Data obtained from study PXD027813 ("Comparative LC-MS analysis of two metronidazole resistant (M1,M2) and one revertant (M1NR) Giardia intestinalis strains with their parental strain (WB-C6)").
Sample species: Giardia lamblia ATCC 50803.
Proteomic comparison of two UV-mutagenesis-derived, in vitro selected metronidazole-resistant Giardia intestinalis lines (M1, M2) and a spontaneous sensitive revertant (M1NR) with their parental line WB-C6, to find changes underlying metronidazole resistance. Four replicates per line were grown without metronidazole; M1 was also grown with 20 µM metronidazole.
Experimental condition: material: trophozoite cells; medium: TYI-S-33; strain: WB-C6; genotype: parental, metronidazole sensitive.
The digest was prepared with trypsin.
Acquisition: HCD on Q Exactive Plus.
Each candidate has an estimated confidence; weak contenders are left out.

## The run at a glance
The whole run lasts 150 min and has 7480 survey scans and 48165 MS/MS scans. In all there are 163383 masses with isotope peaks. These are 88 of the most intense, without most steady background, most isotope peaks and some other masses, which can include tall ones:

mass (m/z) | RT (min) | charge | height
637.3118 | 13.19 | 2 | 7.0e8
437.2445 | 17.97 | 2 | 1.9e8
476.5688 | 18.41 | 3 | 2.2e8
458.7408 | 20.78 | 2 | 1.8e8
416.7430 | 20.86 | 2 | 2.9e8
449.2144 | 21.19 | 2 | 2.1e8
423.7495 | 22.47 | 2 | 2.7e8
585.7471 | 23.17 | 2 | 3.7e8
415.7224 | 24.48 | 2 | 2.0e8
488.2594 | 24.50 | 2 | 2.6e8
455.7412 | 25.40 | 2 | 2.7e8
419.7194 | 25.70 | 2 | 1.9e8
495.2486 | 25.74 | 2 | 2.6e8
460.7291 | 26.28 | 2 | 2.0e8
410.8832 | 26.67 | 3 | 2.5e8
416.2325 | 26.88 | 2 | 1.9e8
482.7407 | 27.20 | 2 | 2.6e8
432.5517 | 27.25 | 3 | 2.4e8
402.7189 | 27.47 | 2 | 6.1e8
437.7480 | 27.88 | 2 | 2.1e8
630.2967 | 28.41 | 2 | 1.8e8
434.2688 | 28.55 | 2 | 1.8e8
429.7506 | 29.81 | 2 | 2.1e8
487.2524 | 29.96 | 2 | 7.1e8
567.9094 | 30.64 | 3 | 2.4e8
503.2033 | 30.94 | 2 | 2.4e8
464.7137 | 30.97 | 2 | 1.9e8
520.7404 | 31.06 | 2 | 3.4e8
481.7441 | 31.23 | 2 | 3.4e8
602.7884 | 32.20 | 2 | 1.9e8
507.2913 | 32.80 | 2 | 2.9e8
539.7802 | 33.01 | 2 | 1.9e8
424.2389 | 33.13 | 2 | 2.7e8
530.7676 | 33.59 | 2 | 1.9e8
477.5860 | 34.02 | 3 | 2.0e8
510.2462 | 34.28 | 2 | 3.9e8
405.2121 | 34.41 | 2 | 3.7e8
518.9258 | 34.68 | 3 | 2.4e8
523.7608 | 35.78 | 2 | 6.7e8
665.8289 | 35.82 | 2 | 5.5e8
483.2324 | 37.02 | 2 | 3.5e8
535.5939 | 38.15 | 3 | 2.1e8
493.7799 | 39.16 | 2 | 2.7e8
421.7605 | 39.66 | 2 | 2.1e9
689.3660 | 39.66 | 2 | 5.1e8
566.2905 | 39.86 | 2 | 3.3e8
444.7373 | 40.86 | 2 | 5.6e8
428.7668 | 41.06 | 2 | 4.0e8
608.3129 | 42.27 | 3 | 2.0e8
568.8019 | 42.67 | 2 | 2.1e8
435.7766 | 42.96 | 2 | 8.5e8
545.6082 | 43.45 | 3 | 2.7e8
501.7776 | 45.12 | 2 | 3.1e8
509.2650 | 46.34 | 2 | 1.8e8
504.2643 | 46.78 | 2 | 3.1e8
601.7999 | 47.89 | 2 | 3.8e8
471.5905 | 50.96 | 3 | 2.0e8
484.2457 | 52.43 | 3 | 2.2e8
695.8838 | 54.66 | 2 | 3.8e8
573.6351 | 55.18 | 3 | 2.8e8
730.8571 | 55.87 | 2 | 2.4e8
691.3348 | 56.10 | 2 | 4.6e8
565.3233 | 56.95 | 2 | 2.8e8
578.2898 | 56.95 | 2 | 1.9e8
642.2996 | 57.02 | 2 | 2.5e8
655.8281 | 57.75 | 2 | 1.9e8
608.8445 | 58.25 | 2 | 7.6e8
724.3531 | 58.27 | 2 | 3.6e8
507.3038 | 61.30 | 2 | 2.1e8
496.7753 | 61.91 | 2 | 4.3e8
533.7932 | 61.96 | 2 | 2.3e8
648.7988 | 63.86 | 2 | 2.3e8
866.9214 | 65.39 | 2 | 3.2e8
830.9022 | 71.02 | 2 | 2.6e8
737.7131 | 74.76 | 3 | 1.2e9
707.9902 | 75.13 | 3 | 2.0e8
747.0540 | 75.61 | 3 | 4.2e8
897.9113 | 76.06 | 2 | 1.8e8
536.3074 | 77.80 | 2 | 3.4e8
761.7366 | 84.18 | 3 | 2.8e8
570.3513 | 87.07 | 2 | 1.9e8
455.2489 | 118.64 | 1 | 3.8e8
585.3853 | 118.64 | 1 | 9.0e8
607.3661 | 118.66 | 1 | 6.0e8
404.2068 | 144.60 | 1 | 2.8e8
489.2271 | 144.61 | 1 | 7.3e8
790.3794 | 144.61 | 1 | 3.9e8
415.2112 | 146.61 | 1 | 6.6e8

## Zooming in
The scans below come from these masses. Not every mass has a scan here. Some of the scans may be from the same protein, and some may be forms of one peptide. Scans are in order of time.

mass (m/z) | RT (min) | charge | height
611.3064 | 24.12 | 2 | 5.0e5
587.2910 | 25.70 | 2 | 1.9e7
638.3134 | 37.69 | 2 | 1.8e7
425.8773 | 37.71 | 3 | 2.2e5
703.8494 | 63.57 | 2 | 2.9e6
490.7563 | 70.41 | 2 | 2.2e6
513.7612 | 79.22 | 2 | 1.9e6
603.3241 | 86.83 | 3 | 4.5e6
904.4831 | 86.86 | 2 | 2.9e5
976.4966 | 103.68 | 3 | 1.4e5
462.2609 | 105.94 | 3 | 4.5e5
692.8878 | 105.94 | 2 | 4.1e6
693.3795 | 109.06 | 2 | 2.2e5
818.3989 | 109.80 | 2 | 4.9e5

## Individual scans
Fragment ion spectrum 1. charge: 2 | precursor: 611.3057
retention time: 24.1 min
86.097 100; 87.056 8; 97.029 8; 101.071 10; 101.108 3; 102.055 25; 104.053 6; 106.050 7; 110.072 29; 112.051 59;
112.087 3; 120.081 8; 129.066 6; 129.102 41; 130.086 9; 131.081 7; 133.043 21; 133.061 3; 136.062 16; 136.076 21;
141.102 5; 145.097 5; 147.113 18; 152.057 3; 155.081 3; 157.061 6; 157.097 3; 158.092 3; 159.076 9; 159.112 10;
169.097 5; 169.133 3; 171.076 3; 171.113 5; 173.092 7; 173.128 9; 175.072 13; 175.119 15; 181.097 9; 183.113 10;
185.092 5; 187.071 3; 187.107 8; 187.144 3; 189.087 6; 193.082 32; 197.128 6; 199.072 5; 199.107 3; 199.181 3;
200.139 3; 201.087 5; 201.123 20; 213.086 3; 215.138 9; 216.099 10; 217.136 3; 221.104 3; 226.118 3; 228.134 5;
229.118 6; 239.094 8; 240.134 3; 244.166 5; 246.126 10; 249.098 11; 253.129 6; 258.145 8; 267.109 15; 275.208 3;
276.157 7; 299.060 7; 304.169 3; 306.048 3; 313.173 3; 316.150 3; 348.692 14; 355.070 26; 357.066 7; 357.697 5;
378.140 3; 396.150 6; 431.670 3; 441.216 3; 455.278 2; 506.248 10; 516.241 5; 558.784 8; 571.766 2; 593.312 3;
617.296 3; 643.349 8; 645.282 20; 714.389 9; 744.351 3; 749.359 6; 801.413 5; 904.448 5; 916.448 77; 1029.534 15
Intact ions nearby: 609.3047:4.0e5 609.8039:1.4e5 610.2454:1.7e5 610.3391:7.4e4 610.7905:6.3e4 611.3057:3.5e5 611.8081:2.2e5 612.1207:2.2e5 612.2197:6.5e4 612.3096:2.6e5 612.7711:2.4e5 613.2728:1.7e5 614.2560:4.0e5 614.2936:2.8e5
Top candidate: RLANSTASDISS (0.75)
Source protein: Uncharacterized protein (GL50803_0021943, A8BFG3), if the peptide is right
Peak labels: immonium L/I = 86.097 | immonium N = 87.056 | y1 = 106.050 | immonium R-NH3 = 112.087 | y2-H2O = 175.072 | y2 = 193.082 | b6-H2O++ = 313.173 | internal-SDI = 316.150 | b7-H2O++ = 348.692 | b7++ = 357.697 | b4 = 455.278 | b11++ = 558.784 | b6 = 643.349 | b7 = 714.389 | b8 = 801.413 | b9 = 916.448 | b10 = 1029.534

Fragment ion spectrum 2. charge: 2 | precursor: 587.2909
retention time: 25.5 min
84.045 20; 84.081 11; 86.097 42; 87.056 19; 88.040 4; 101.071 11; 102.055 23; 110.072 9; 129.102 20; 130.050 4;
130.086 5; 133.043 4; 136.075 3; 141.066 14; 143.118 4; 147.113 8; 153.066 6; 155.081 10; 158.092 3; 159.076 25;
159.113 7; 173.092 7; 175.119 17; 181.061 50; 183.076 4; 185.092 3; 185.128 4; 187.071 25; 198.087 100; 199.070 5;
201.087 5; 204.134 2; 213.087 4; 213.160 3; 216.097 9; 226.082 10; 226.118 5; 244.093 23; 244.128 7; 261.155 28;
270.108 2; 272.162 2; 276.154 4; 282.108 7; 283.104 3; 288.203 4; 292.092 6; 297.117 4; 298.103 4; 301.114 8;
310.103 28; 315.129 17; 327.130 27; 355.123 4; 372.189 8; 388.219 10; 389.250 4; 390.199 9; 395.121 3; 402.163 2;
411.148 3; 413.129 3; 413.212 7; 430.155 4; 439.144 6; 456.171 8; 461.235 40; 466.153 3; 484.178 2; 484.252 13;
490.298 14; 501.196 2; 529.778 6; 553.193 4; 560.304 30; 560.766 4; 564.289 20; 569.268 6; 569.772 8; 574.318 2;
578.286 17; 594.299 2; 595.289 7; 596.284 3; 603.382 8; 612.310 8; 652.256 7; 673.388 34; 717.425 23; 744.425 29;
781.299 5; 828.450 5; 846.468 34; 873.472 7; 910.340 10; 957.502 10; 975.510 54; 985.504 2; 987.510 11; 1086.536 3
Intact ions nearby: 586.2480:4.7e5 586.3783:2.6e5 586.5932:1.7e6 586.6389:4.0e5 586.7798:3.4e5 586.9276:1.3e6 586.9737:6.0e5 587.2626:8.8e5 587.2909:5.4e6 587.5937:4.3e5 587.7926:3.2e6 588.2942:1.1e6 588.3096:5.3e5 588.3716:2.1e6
Top candidate: GENEALVAENK (0.99)
Source protein: Uncharacterized protein (GL50803_0021943, A8BFG3)
Peak labels: immonium E-H2O = 84.045 | immonium K-NH3 = 84.081 | immonium L/I = 86.097 | immonium N = 87.056 | immonium E = 102.055 | y1-H2O = 129.102 | y1-NH3 = 130.086 | y1 = 147.113 | a2 = 159.076 | b2 = 187.071 | y2-NH3 = 244.128 | y2 = 261.155 | b3-H2O = 283.104 | internal-NEA-H2O = 297.117 | b3 = 301.114 | internal-NEA = 315.129 | y3-H2O = 372.189 | y3 = 390.199 | a4 = 402.163 | b4-NH3 = 413.129 | b4 = 430.155 | y4 = 461.235 | b5 = 501.196 | y5 = 560.304 | p-H2O++ = 578.286 | y6 = 673.388 | y7 = 744.425 | y8 = 873.472 | y9 = 987.510

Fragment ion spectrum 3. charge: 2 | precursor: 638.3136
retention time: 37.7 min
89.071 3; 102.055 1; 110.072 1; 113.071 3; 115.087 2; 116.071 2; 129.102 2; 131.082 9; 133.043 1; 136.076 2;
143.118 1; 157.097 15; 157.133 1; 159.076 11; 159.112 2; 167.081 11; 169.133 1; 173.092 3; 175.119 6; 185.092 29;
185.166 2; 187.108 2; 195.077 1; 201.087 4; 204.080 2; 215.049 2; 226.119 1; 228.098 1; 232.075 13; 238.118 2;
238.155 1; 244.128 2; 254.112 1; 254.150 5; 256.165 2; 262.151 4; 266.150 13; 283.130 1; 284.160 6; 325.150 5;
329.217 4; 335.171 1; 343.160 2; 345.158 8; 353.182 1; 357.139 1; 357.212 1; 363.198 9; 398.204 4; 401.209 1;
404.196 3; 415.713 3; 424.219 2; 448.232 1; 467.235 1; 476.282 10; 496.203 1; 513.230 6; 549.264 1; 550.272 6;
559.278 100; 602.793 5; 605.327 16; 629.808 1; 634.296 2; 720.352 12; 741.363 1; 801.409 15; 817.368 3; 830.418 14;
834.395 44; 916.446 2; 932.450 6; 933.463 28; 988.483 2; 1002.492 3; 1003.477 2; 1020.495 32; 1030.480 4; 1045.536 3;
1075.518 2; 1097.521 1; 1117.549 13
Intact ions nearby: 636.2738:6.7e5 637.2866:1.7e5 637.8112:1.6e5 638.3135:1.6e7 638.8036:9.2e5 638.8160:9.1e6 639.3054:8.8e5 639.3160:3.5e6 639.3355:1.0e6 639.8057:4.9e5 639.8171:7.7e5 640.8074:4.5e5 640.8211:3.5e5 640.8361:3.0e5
Top candidate: ASPSVNDELTSR (0.99)
Source protein: Uncharacterized protein (GL50803_0021943, A8BFG3)
Peak labels: immonium E = 102.055 | a2 = 131.082 | internal-SP-CO = 157.097 | b2 = 159.076 | internal-SV-CO = 159.112 | internal-SP-H2O = 167.081 | y1 = 175.119 | internal-SP = 185.092 | internal-SV = 187.108 | b3-H2O = 238.118 | y2 = 262.151 | internal-PSV-H2O = 266.150 | internal-PSV = 284.160 | b4-H2O = 325.150 | b4 = 343.160 | y3 = 363.198 | internal-PSVN = 398.204 | b5-H2O = 424.219 | y8++ = 467.235 | y4 = 476.282 | internal-PSVND = 513.230 | y10-H2O++ = 550.272 | y10++ = 559.278 | y11++ = 602.793 | y5 = 605.327 | y6 = 720.352 | y7-NH3 = 817.368 | y7 = 834.395 | y8 = 933.463 | y9-H2O = 1002.492 | y9-NH3 = 1003.477 | y9 = 1020.495 | y10 = 1117.549

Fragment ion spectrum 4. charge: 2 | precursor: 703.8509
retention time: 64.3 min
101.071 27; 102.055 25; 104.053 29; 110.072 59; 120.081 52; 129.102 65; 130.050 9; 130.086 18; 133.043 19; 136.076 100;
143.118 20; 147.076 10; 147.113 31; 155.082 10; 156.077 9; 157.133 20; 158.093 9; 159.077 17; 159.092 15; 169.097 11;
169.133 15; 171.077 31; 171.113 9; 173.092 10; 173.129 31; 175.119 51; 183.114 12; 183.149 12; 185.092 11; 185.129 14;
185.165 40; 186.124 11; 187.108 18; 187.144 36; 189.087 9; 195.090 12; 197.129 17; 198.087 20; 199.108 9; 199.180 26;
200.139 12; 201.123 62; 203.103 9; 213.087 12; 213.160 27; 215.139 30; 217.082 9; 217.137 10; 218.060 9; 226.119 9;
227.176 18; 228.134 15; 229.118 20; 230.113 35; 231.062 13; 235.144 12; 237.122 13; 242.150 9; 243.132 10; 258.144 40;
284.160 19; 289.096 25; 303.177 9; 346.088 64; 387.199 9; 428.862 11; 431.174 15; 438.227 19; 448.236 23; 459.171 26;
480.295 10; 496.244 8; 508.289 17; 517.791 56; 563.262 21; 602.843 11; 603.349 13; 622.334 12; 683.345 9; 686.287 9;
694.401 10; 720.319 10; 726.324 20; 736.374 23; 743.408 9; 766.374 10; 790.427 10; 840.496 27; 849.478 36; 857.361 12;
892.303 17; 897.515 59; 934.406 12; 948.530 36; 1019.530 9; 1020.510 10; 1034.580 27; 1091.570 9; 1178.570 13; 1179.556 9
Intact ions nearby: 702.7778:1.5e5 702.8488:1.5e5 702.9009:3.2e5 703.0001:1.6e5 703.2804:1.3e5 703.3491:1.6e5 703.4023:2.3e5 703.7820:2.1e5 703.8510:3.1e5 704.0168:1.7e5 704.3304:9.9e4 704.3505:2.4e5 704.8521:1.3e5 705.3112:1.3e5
Top candidate: DDDIVINGQVYR (0.85)
Source protein: Uncharacterized protein (GL50803_007285, D3KGS0)
Peak labels: immonium Q = 101.071 | immonium Y = 136.076 | y1-NH3 = 158.093 | y1 = 175.119 | b2 = 231.062 | b3 = 346.088 | a4 = 431.174 | b4 = 459.171 | y5 = 622.334 | y6 = 736.374 | y8 = 948.530
Probable co-eluting peptide: SIGIHGPVELLNR, 2+, precursor 702.90. Ions: b2 = 201.123 | b3 = 258.144 | b5 = 508.289 | y7 = 840.496 | y8 = 897.515 | y9 = 1034.580

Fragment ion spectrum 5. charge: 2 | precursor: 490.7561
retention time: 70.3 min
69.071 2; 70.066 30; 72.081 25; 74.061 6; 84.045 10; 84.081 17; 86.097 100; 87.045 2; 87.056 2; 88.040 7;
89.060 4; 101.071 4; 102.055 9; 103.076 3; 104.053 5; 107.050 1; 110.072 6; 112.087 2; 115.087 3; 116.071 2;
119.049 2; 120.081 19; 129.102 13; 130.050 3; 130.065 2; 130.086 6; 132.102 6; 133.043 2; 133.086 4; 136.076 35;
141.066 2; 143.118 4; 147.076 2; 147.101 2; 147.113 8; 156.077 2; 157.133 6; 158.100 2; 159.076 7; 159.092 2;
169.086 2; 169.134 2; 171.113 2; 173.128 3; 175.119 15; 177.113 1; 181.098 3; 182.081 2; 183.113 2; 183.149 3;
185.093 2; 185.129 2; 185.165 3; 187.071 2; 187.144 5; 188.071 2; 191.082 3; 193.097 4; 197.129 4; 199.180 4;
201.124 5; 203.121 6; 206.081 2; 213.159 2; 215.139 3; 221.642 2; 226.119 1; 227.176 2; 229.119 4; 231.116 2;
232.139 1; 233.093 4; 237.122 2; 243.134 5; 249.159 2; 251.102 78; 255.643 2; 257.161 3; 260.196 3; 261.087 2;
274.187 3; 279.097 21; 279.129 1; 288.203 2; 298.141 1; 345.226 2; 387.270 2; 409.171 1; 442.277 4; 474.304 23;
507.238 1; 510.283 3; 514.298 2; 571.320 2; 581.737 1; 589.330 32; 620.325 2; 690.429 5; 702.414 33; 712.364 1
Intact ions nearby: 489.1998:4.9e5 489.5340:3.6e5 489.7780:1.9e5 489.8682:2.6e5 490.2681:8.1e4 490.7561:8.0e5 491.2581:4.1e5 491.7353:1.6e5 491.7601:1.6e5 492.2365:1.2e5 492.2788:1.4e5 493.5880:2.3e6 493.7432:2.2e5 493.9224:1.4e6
Top candidate: DYLDSIVR (0.99)
Source protein: Preimplantation protein 3 (GL50803_003417, A8BJN2)
Peak labels: immonium V = 72.081 | immonium L/I = 86.097 | a1 = 88.040 | immonium R-NH3 = 112.087 | immonium Y = 136.076 | internal-SI-CO = 173.128 | y1 = 175.119 | internal-SI-H2O = 183.113 | internal-IV-CO = 185.165 | internal-SI = 201.124 | internal-IV = 213.159 | internal-LD = 229.119 | a2 = 251.102 | y2-NH3 = 257.161 | b2-H2O = 261.087 | y2 = 274.187 | b2 = 279.097 | y3 = 387.270 | y4 = 474.304 | y5-H2O = 571.320 | y5 = 589.330 | y6 = 702.414

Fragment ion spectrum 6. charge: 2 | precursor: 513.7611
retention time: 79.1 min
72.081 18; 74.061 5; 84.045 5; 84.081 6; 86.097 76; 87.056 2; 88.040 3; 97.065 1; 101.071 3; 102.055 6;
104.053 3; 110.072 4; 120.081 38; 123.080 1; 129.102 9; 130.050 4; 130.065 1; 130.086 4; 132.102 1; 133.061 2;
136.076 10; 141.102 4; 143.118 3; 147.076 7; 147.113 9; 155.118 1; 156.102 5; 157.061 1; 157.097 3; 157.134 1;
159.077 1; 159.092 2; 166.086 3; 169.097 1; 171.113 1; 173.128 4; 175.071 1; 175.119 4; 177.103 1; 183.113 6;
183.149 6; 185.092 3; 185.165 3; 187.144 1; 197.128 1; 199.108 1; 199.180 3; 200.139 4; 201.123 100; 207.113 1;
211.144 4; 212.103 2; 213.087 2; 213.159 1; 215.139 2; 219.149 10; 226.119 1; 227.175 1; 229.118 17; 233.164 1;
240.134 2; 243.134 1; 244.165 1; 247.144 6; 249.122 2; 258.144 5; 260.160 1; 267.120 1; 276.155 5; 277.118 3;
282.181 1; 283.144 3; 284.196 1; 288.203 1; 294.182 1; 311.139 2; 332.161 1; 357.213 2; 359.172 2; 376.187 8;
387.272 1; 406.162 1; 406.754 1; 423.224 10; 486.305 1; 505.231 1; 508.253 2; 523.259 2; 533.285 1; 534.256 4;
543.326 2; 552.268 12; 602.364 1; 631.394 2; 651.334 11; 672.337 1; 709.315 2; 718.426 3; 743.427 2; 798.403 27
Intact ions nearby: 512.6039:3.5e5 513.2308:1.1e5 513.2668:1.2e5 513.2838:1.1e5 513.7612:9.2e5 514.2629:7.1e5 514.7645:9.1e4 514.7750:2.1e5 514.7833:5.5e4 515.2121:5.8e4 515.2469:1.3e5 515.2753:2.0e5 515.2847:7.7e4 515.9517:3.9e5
Top candidate: DIFVEFEK (0.99)
Source protein: Preimplantation protein 3 (GL50803_003417, A8BJN2)
Peak labels: immonium V = 72.081 | immonium E-H2O = 84.045 | immonium K-NH3 = 84.081 | immonium L/I = 86.097 | a1 = 88.040 | immonium E = 102.055 | immonium F = 120.081 | y1-H2O = 129.102 | y1-NH3 = 130.086 | y1 = 147.113 | a2 = 201.123 | internal-FV-CO = 219.149 | b2 = 229.118 | internal-FV = 247.144 | internal-EF-CO = 249.122 | y2-H2O = 258.144 | y2 = 276.155 | internal-EF = 277.118 | b3 = 376.187 | internal-EFE = 406.162 | y3 = 423.224 | internal-VEFE = 505.231 | y4-H2O = 534.256 | y4 = 552.268 | y5 = 651.334 | y6 = 798.403

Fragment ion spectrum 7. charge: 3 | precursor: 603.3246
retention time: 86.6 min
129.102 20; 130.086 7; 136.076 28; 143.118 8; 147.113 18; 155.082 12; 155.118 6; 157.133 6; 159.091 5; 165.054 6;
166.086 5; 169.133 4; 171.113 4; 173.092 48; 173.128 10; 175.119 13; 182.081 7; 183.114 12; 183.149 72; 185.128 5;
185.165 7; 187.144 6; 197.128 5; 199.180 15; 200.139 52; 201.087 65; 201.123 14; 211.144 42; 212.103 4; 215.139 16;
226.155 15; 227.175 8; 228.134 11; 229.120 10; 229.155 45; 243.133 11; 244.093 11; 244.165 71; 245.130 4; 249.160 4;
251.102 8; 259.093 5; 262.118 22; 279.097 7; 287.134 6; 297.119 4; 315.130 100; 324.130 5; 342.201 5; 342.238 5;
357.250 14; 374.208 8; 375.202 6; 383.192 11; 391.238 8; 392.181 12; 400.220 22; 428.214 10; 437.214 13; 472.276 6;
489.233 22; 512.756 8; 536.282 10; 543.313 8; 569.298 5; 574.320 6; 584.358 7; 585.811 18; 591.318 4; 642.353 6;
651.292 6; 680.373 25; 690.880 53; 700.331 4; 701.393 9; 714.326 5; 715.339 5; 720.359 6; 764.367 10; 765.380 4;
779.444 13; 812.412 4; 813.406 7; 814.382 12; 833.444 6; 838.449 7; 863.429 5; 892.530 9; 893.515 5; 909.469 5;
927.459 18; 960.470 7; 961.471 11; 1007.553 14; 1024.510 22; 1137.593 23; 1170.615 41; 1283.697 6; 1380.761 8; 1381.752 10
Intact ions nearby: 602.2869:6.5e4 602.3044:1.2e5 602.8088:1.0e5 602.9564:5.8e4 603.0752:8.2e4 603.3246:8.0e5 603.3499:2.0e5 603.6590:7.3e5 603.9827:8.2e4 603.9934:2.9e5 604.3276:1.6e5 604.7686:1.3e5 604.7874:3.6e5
Top candidate: AENIPIYDLVHADIPK (0.99)
Source protein: Uncharacterized protein (GL50803_0021943, A8BFG3)
Peak labels: y1-H2O = 129.102 | y1-NH3 = 130.086 | immonium Y = 136.076 | y1 = 147.113 | a2 = 173.092 | internal-IP-CO = 183.149 | internal-NI-CO = 200.139 | b2 = 201.087 | internal-DL-CO = 201.123 | internal-IP = 211.144 | y2-H2O = 226.155 | internal-NI = 228.134 | internal-DL = 229.120 | internal-EN = 244.093 | y2 = 244.165 | internal-YD-CO = 251.102 | internal-YD = 279.097 | a3 = 287.134 | b3-H2O = 297.119 | b3 = 315.130 | internal-HAD = 324.130 | y3 = 357.250 | internal-PIY = 374.208 | internal-IYD = 392.181 | a4 = 400.220 | b4 = 428.214 | internal-HADI = 437.214 | y4 = 472.276 | internal-PIYD = 489.233 | y5 = 543.313 | y10++ = 585.811 | y11++ = 642.353 | y6 = 680.373 | y12++ = 690.880 | y7 = 779.444 | y8 = 892.530 | y9 = 1007.553 | y10 = 1170.615 | y11 = 1283.697 | y12 = 1380.761

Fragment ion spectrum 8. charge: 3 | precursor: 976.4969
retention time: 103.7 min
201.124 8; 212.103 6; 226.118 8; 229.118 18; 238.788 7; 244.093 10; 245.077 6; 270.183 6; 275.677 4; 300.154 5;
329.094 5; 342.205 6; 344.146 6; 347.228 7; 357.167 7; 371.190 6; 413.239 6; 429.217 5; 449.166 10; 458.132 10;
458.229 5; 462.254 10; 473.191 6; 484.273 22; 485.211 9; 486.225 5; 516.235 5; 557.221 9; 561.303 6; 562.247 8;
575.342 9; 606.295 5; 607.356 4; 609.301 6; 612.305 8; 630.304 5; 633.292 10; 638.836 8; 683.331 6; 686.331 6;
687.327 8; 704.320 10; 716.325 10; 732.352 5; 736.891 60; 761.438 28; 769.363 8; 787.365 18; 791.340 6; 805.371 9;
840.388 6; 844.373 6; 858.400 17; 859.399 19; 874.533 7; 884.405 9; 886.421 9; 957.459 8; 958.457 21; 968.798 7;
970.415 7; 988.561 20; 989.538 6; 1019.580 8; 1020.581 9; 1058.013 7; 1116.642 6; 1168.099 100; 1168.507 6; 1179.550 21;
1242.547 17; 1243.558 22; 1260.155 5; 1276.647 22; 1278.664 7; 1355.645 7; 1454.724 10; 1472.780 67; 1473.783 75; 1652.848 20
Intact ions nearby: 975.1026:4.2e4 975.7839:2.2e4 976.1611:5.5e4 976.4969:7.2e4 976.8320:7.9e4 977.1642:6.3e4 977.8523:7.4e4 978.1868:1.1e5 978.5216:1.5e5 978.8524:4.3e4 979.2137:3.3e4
Top candidate: GLVEATDPDTNELVPVC[Carbamidomethyl]QNLSVLDLSK picked at isotope +1 (0.99)
Source protein: Phosphatase 1 regulatory subunit (GL50803_0011885, A8B2R0)
Peak labels: b3 = 270.183 | internal-VEA = 300.154 | internal-LVE = 342.205 | y3 = 347.228 | internal-LVEA = 413.239 | y4 = 462.254 | internal-PDTNE = 557.221 | y5 = 575.342 | y11++ = 638.836 | b7 = 686.331 | y13++ = 736.891 | y7 = 761.438 | y8 = 874.533 | y9 = 988.561 | y10 = 1116.642 | b12 = 1242.547 | b12 13C = 1243.558 | y11 = 1276.647 | b13 = 1355.645 | b14 = 1454.724 | y13 = 1472.780 | y13 13C = 1473.783

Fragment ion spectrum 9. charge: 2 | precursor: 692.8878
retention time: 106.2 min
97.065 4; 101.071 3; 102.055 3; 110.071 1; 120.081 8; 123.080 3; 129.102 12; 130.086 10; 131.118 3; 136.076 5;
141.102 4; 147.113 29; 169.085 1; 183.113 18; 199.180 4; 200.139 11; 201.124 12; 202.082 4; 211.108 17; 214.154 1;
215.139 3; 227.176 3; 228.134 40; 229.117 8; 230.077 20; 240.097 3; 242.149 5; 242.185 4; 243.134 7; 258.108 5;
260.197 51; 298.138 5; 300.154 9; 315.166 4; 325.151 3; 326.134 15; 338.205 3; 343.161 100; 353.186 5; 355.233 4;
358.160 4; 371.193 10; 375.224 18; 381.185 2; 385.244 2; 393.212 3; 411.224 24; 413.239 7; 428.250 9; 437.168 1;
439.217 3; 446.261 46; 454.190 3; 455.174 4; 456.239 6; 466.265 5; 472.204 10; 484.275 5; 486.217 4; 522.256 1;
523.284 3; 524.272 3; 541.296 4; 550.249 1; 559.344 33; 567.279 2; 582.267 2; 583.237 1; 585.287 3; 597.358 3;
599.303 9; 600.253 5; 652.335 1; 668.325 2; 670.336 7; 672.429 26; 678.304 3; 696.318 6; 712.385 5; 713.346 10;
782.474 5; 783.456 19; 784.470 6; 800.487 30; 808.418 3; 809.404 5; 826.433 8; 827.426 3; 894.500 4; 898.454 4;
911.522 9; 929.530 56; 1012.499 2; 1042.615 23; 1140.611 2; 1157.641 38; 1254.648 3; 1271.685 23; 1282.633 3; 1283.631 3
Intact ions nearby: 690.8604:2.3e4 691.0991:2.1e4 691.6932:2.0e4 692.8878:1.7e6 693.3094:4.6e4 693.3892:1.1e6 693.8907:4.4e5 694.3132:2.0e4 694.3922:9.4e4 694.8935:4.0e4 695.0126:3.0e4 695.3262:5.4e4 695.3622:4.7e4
Top candidate: INDLEQLIADIK (0.99)
Source protein: Uncharacterized protein (GL50803_0021943, A8BFG3)
Peak labels: immonium Q = 101.071 | immonium E = 102.055 | y1-H2O = 129.102 | y1-NH3 = 130.086 | y1 = 147.113 | internal-LI-CO = 199.180 | a2 = 200.139 | internal-DL-CO = 201.124 | internal-ND-CO = 202.082 | b2-NH3 = 211.108 | internal-QL-CO = 214.154 | internal-LE-CO = 215.139 | internal-LI = 227.176 | b2 = 228.134 | internal-DL = 229.117 | internal-ND = 230.077 | internal-EQ-H2O = 240.097 | internal-QL = 242.149 | y2-H2O = 242.185 | internal-LE = 243.134 | internal-EQ = 258.108 | y2 = 260.197 | internal-IAD = 300.154 | a3 = 315.166 | b3-H2O = 325.151 | b3-NH3 = 326.134 | b3 = 343.161 | internal-QLI = 355.233 | internal-DLE = 358.160 | internal-LEQ = 371.193 | y3 = 375.224 | internal-LIAD = 413.239 | y4-H2O = 428.250 | b4-NH3 = 439.217 | y4 = 446.261 | internal-NDLE = 472.204 | internal-LEQL = 484.275 | internal-DLEQ = 486.217 | y5 = 559.344 | b5-H2O = 567.279 | b5 = 585.287 | y6 = 672.429 | b6-NH3 = 696.318 | b6 = 713.346 | y7-H2O = 782.474 | y7-NH3 = 783.456 | y7 = 800.487 | b7-H2O = 808.418 | b7-NH3 = 809.404 | b7 = 826.433 | y8-H2O = 911.522 | y8 = 929.530 | y9 = 1042.615 | y10-NH3 = 1140.611 | y10 = 1157.641 | y11-NH3 = 1254.648 | y11 = 1271.685

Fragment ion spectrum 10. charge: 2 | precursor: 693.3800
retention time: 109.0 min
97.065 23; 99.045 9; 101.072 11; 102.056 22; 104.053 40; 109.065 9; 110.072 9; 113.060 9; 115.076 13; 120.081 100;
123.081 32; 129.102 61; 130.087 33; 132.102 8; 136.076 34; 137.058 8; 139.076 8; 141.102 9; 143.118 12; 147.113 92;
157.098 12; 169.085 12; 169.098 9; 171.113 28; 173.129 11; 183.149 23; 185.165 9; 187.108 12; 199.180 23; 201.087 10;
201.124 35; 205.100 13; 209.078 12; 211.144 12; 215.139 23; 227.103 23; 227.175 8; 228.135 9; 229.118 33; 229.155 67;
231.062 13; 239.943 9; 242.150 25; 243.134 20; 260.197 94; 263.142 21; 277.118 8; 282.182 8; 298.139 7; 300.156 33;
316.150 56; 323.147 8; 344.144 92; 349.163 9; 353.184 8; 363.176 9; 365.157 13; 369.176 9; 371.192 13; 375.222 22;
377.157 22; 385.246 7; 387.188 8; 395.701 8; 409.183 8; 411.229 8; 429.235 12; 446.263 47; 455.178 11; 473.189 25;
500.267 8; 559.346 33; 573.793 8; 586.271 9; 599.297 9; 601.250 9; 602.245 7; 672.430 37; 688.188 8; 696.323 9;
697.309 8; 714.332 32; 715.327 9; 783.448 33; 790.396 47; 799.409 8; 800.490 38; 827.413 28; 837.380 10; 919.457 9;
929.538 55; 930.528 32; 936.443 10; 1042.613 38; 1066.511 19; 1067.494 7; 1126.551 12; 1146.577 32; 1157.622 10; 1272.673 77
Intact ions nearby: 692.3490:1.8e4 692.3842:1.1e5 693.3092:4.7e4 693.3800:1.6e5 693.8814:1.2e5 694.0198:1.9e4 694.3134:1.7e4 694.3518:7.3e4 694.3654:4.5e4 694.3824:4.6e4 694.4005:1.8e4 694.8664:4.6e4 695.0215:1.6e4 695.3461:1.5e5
Against scan 9, this peptide measures about 0.98 Da heavier. Recurring here: scan 9's y2, y3, y4, y5, y6, y7, y8 and y9. Moved by the same mass: scan 9's b2 to 229.118, b3 to 344.144, b5 to 586.271, b6 to 714.332, b7 to 827.413.
Top candidate: IN[Deamidated]DLEQLIADIK (0.99)
Source protein: Uncharacterized protein (GL50803_0021943, A8BFG3)
Peak labels: immonium Q = 101.072 | immonium E = 102.056 | y1-H2O = 129.102 | y1-NH3 = 130.087 | y1 = 147.113 | internal-LI-CO = 199.180 | a2 = 201.124 | internal-LE-CO = 215.139 | internal-LI = 227.175 | b2 = 229.118 | internal-N[Deamidated]D = 231.062 | internal-QL = 242.150 | internal-LE = 243.134 | y2 = 260.197 | internal-IAD = 300.156 | a3 = 316.150 | b3 = 344.144 | internal-LEQ-H2O = 353.184 | internal-LEQ = 371.192 | y3 = 375.222 | y4-NH3 = 429.235 | y4 = 446.263 | internal-N[Deamidated]DLE = 473.189 | y5 = 559.346 | b5 = 586.271 | y6 = 672.430 | b6-H2O = 696.323 | b6-NH3 = 697.309 | b6 = 714.332 | y7 = 800.490 | b7 = 827.413 | y8 = 929.538 | y9 = 1042.613 | b10 = 1126.551 | y11 = 1272.673

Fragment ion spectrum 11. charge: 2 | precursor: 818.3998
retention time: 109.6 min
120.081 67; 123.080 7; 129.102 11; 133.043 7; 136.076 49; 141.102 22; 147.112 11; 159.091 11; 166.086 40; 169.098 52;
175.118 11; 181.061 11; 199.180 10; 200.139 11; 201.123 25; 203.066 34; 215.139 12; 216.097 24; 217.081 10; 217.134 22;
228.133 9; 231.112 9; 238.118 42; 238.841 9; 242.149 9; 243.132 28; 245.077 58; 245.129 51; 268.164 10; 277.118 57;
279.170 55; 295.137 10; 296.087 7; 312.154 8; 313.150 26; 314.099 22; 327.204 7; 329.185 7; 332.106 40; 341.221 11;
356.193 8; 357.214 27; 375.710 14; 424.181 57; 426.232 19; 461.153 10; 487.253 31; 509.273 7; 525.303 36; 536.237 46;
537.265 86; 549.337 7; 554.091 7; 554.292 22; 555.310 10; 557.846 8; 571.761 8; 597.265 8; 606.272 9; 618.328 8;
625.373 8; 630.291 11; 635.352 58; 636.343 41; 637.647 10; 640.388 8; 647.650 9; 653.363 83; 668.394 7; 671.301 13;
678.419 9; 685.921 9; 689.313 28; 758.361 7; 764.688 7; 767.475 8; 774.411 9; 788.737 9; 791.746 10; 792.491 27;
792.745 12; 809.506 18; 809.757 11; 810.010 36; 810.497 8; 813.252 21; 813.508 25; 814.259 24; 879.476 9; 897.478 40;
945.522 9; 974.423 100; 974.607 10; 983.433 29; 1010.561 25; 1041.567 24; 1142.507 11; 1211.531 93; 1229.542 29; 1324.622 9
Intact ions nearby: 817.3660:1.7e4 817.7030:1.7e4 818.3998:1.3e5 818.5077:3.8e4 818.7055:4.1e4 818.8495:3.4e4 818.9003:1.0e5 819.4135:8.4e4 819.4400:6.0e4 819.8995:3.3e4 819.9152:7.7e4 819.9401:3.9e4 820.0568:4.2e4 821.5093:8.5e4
Top candidate: QPSQLVPFIESDEF (0.85)
Source protein: Preimplantation protein 3 (GL50803_003417, A8BJN2)
Peak labels: immonium F = 120.081 | y1 = 166.086 | y2-H2O = 277.118 | b3-H2O = 295.137 | b3 = 313.150 | internal-ESD-H2O = 314.099 | internal-ESD = 332.106 | b4-NH3 = 424.181 | internal-PSQL = 426.232 | internal-ESDE = 461.153 | internal-PFIE = 487.253 | internal-PSQLV = 525.303 | b5-NH3 = 537.265 | b5 = 554.292 | b6-H2O = 635.352 | b6-NH3 = 636.343 | b6 = 653.363 | internal-PFIESD = 689.313 | b8-H2O = 879.476 | b8 = 897.478 | y8 = 983.433 | b9 = 1010.561 | b12-NH3 = 1324.622

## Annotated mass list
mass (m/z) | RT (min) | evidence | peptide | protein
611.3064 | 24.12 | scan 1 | RLANSTASDISS (uncertain) | Uncharacterized protein (A8BFG3), if the peptide is right
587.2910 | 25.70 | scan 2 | GENEALVAENK | Uncharacterized protein (A8BFG3)
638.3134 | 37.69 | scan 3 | ASPSVNDELTSR | Uncharacterized protein (A8BFG3)
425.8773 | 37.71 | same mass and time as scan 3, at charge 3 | ASPSVNDELTSR | Uncharacterized protein (A8BFG3)
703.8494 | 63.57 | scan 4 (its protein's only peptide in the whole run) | DDDIVINGQVYR | Uncharacterized protein (D3KGS0) (rests on one peptide)
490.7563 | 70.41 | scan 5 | DYLDSIVR | Preimplantation protein 3 (A8BJN2)
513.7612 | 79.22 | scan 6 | DIFVEFEK | Preimplantation protein 3 (A8BJN2)
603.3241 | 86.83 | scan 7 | AENIPIYDLVHADIPK | Uncharacterized protein (A8BFG3)
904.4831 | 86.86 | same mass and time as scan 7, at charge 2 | AENIPIYDLVHADIPK | Uncharacterized protein (A8BFG3)
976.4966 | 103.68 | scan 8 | GLVEATDPDTNELVPVC[Carbamidomethyl]QNLSVLDLSK picked at isotope +1 | Phosphatase 1 regulatory subunit (A8B2R0)
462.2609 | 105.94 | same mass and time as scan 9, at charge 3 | INDLEQLIADIK | Uncharacterized protein (A8BFG3)
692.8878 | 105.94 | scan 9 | INDLEQLIADIK | Uncharacterized protein (A8BFG3)
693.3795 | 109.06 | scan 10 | IN[Deamidated]DLEQLIADIK | Uncharacterized protein (A8BFG3)
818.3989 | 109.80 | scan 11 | QPSQLVPFIESDEF | Preimplantation protein 3 (A8BJN2)

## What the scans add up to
- Scans 2, 3, 7, 9 and 10: 4 peptides of Uncharacterized protein (GL50803_0021943, A8BFG3). These scans cover residues 63-78 and 93-127 of its 153 residues. Scan 1 may belong here too.
- Scans 5, 6 and 11: 3 peptides of Preimplantation protein 3 (GL50803_003417, A8BJN2). These scans cover residues 47-54, 190-197 and 216-229 of its 229 residues.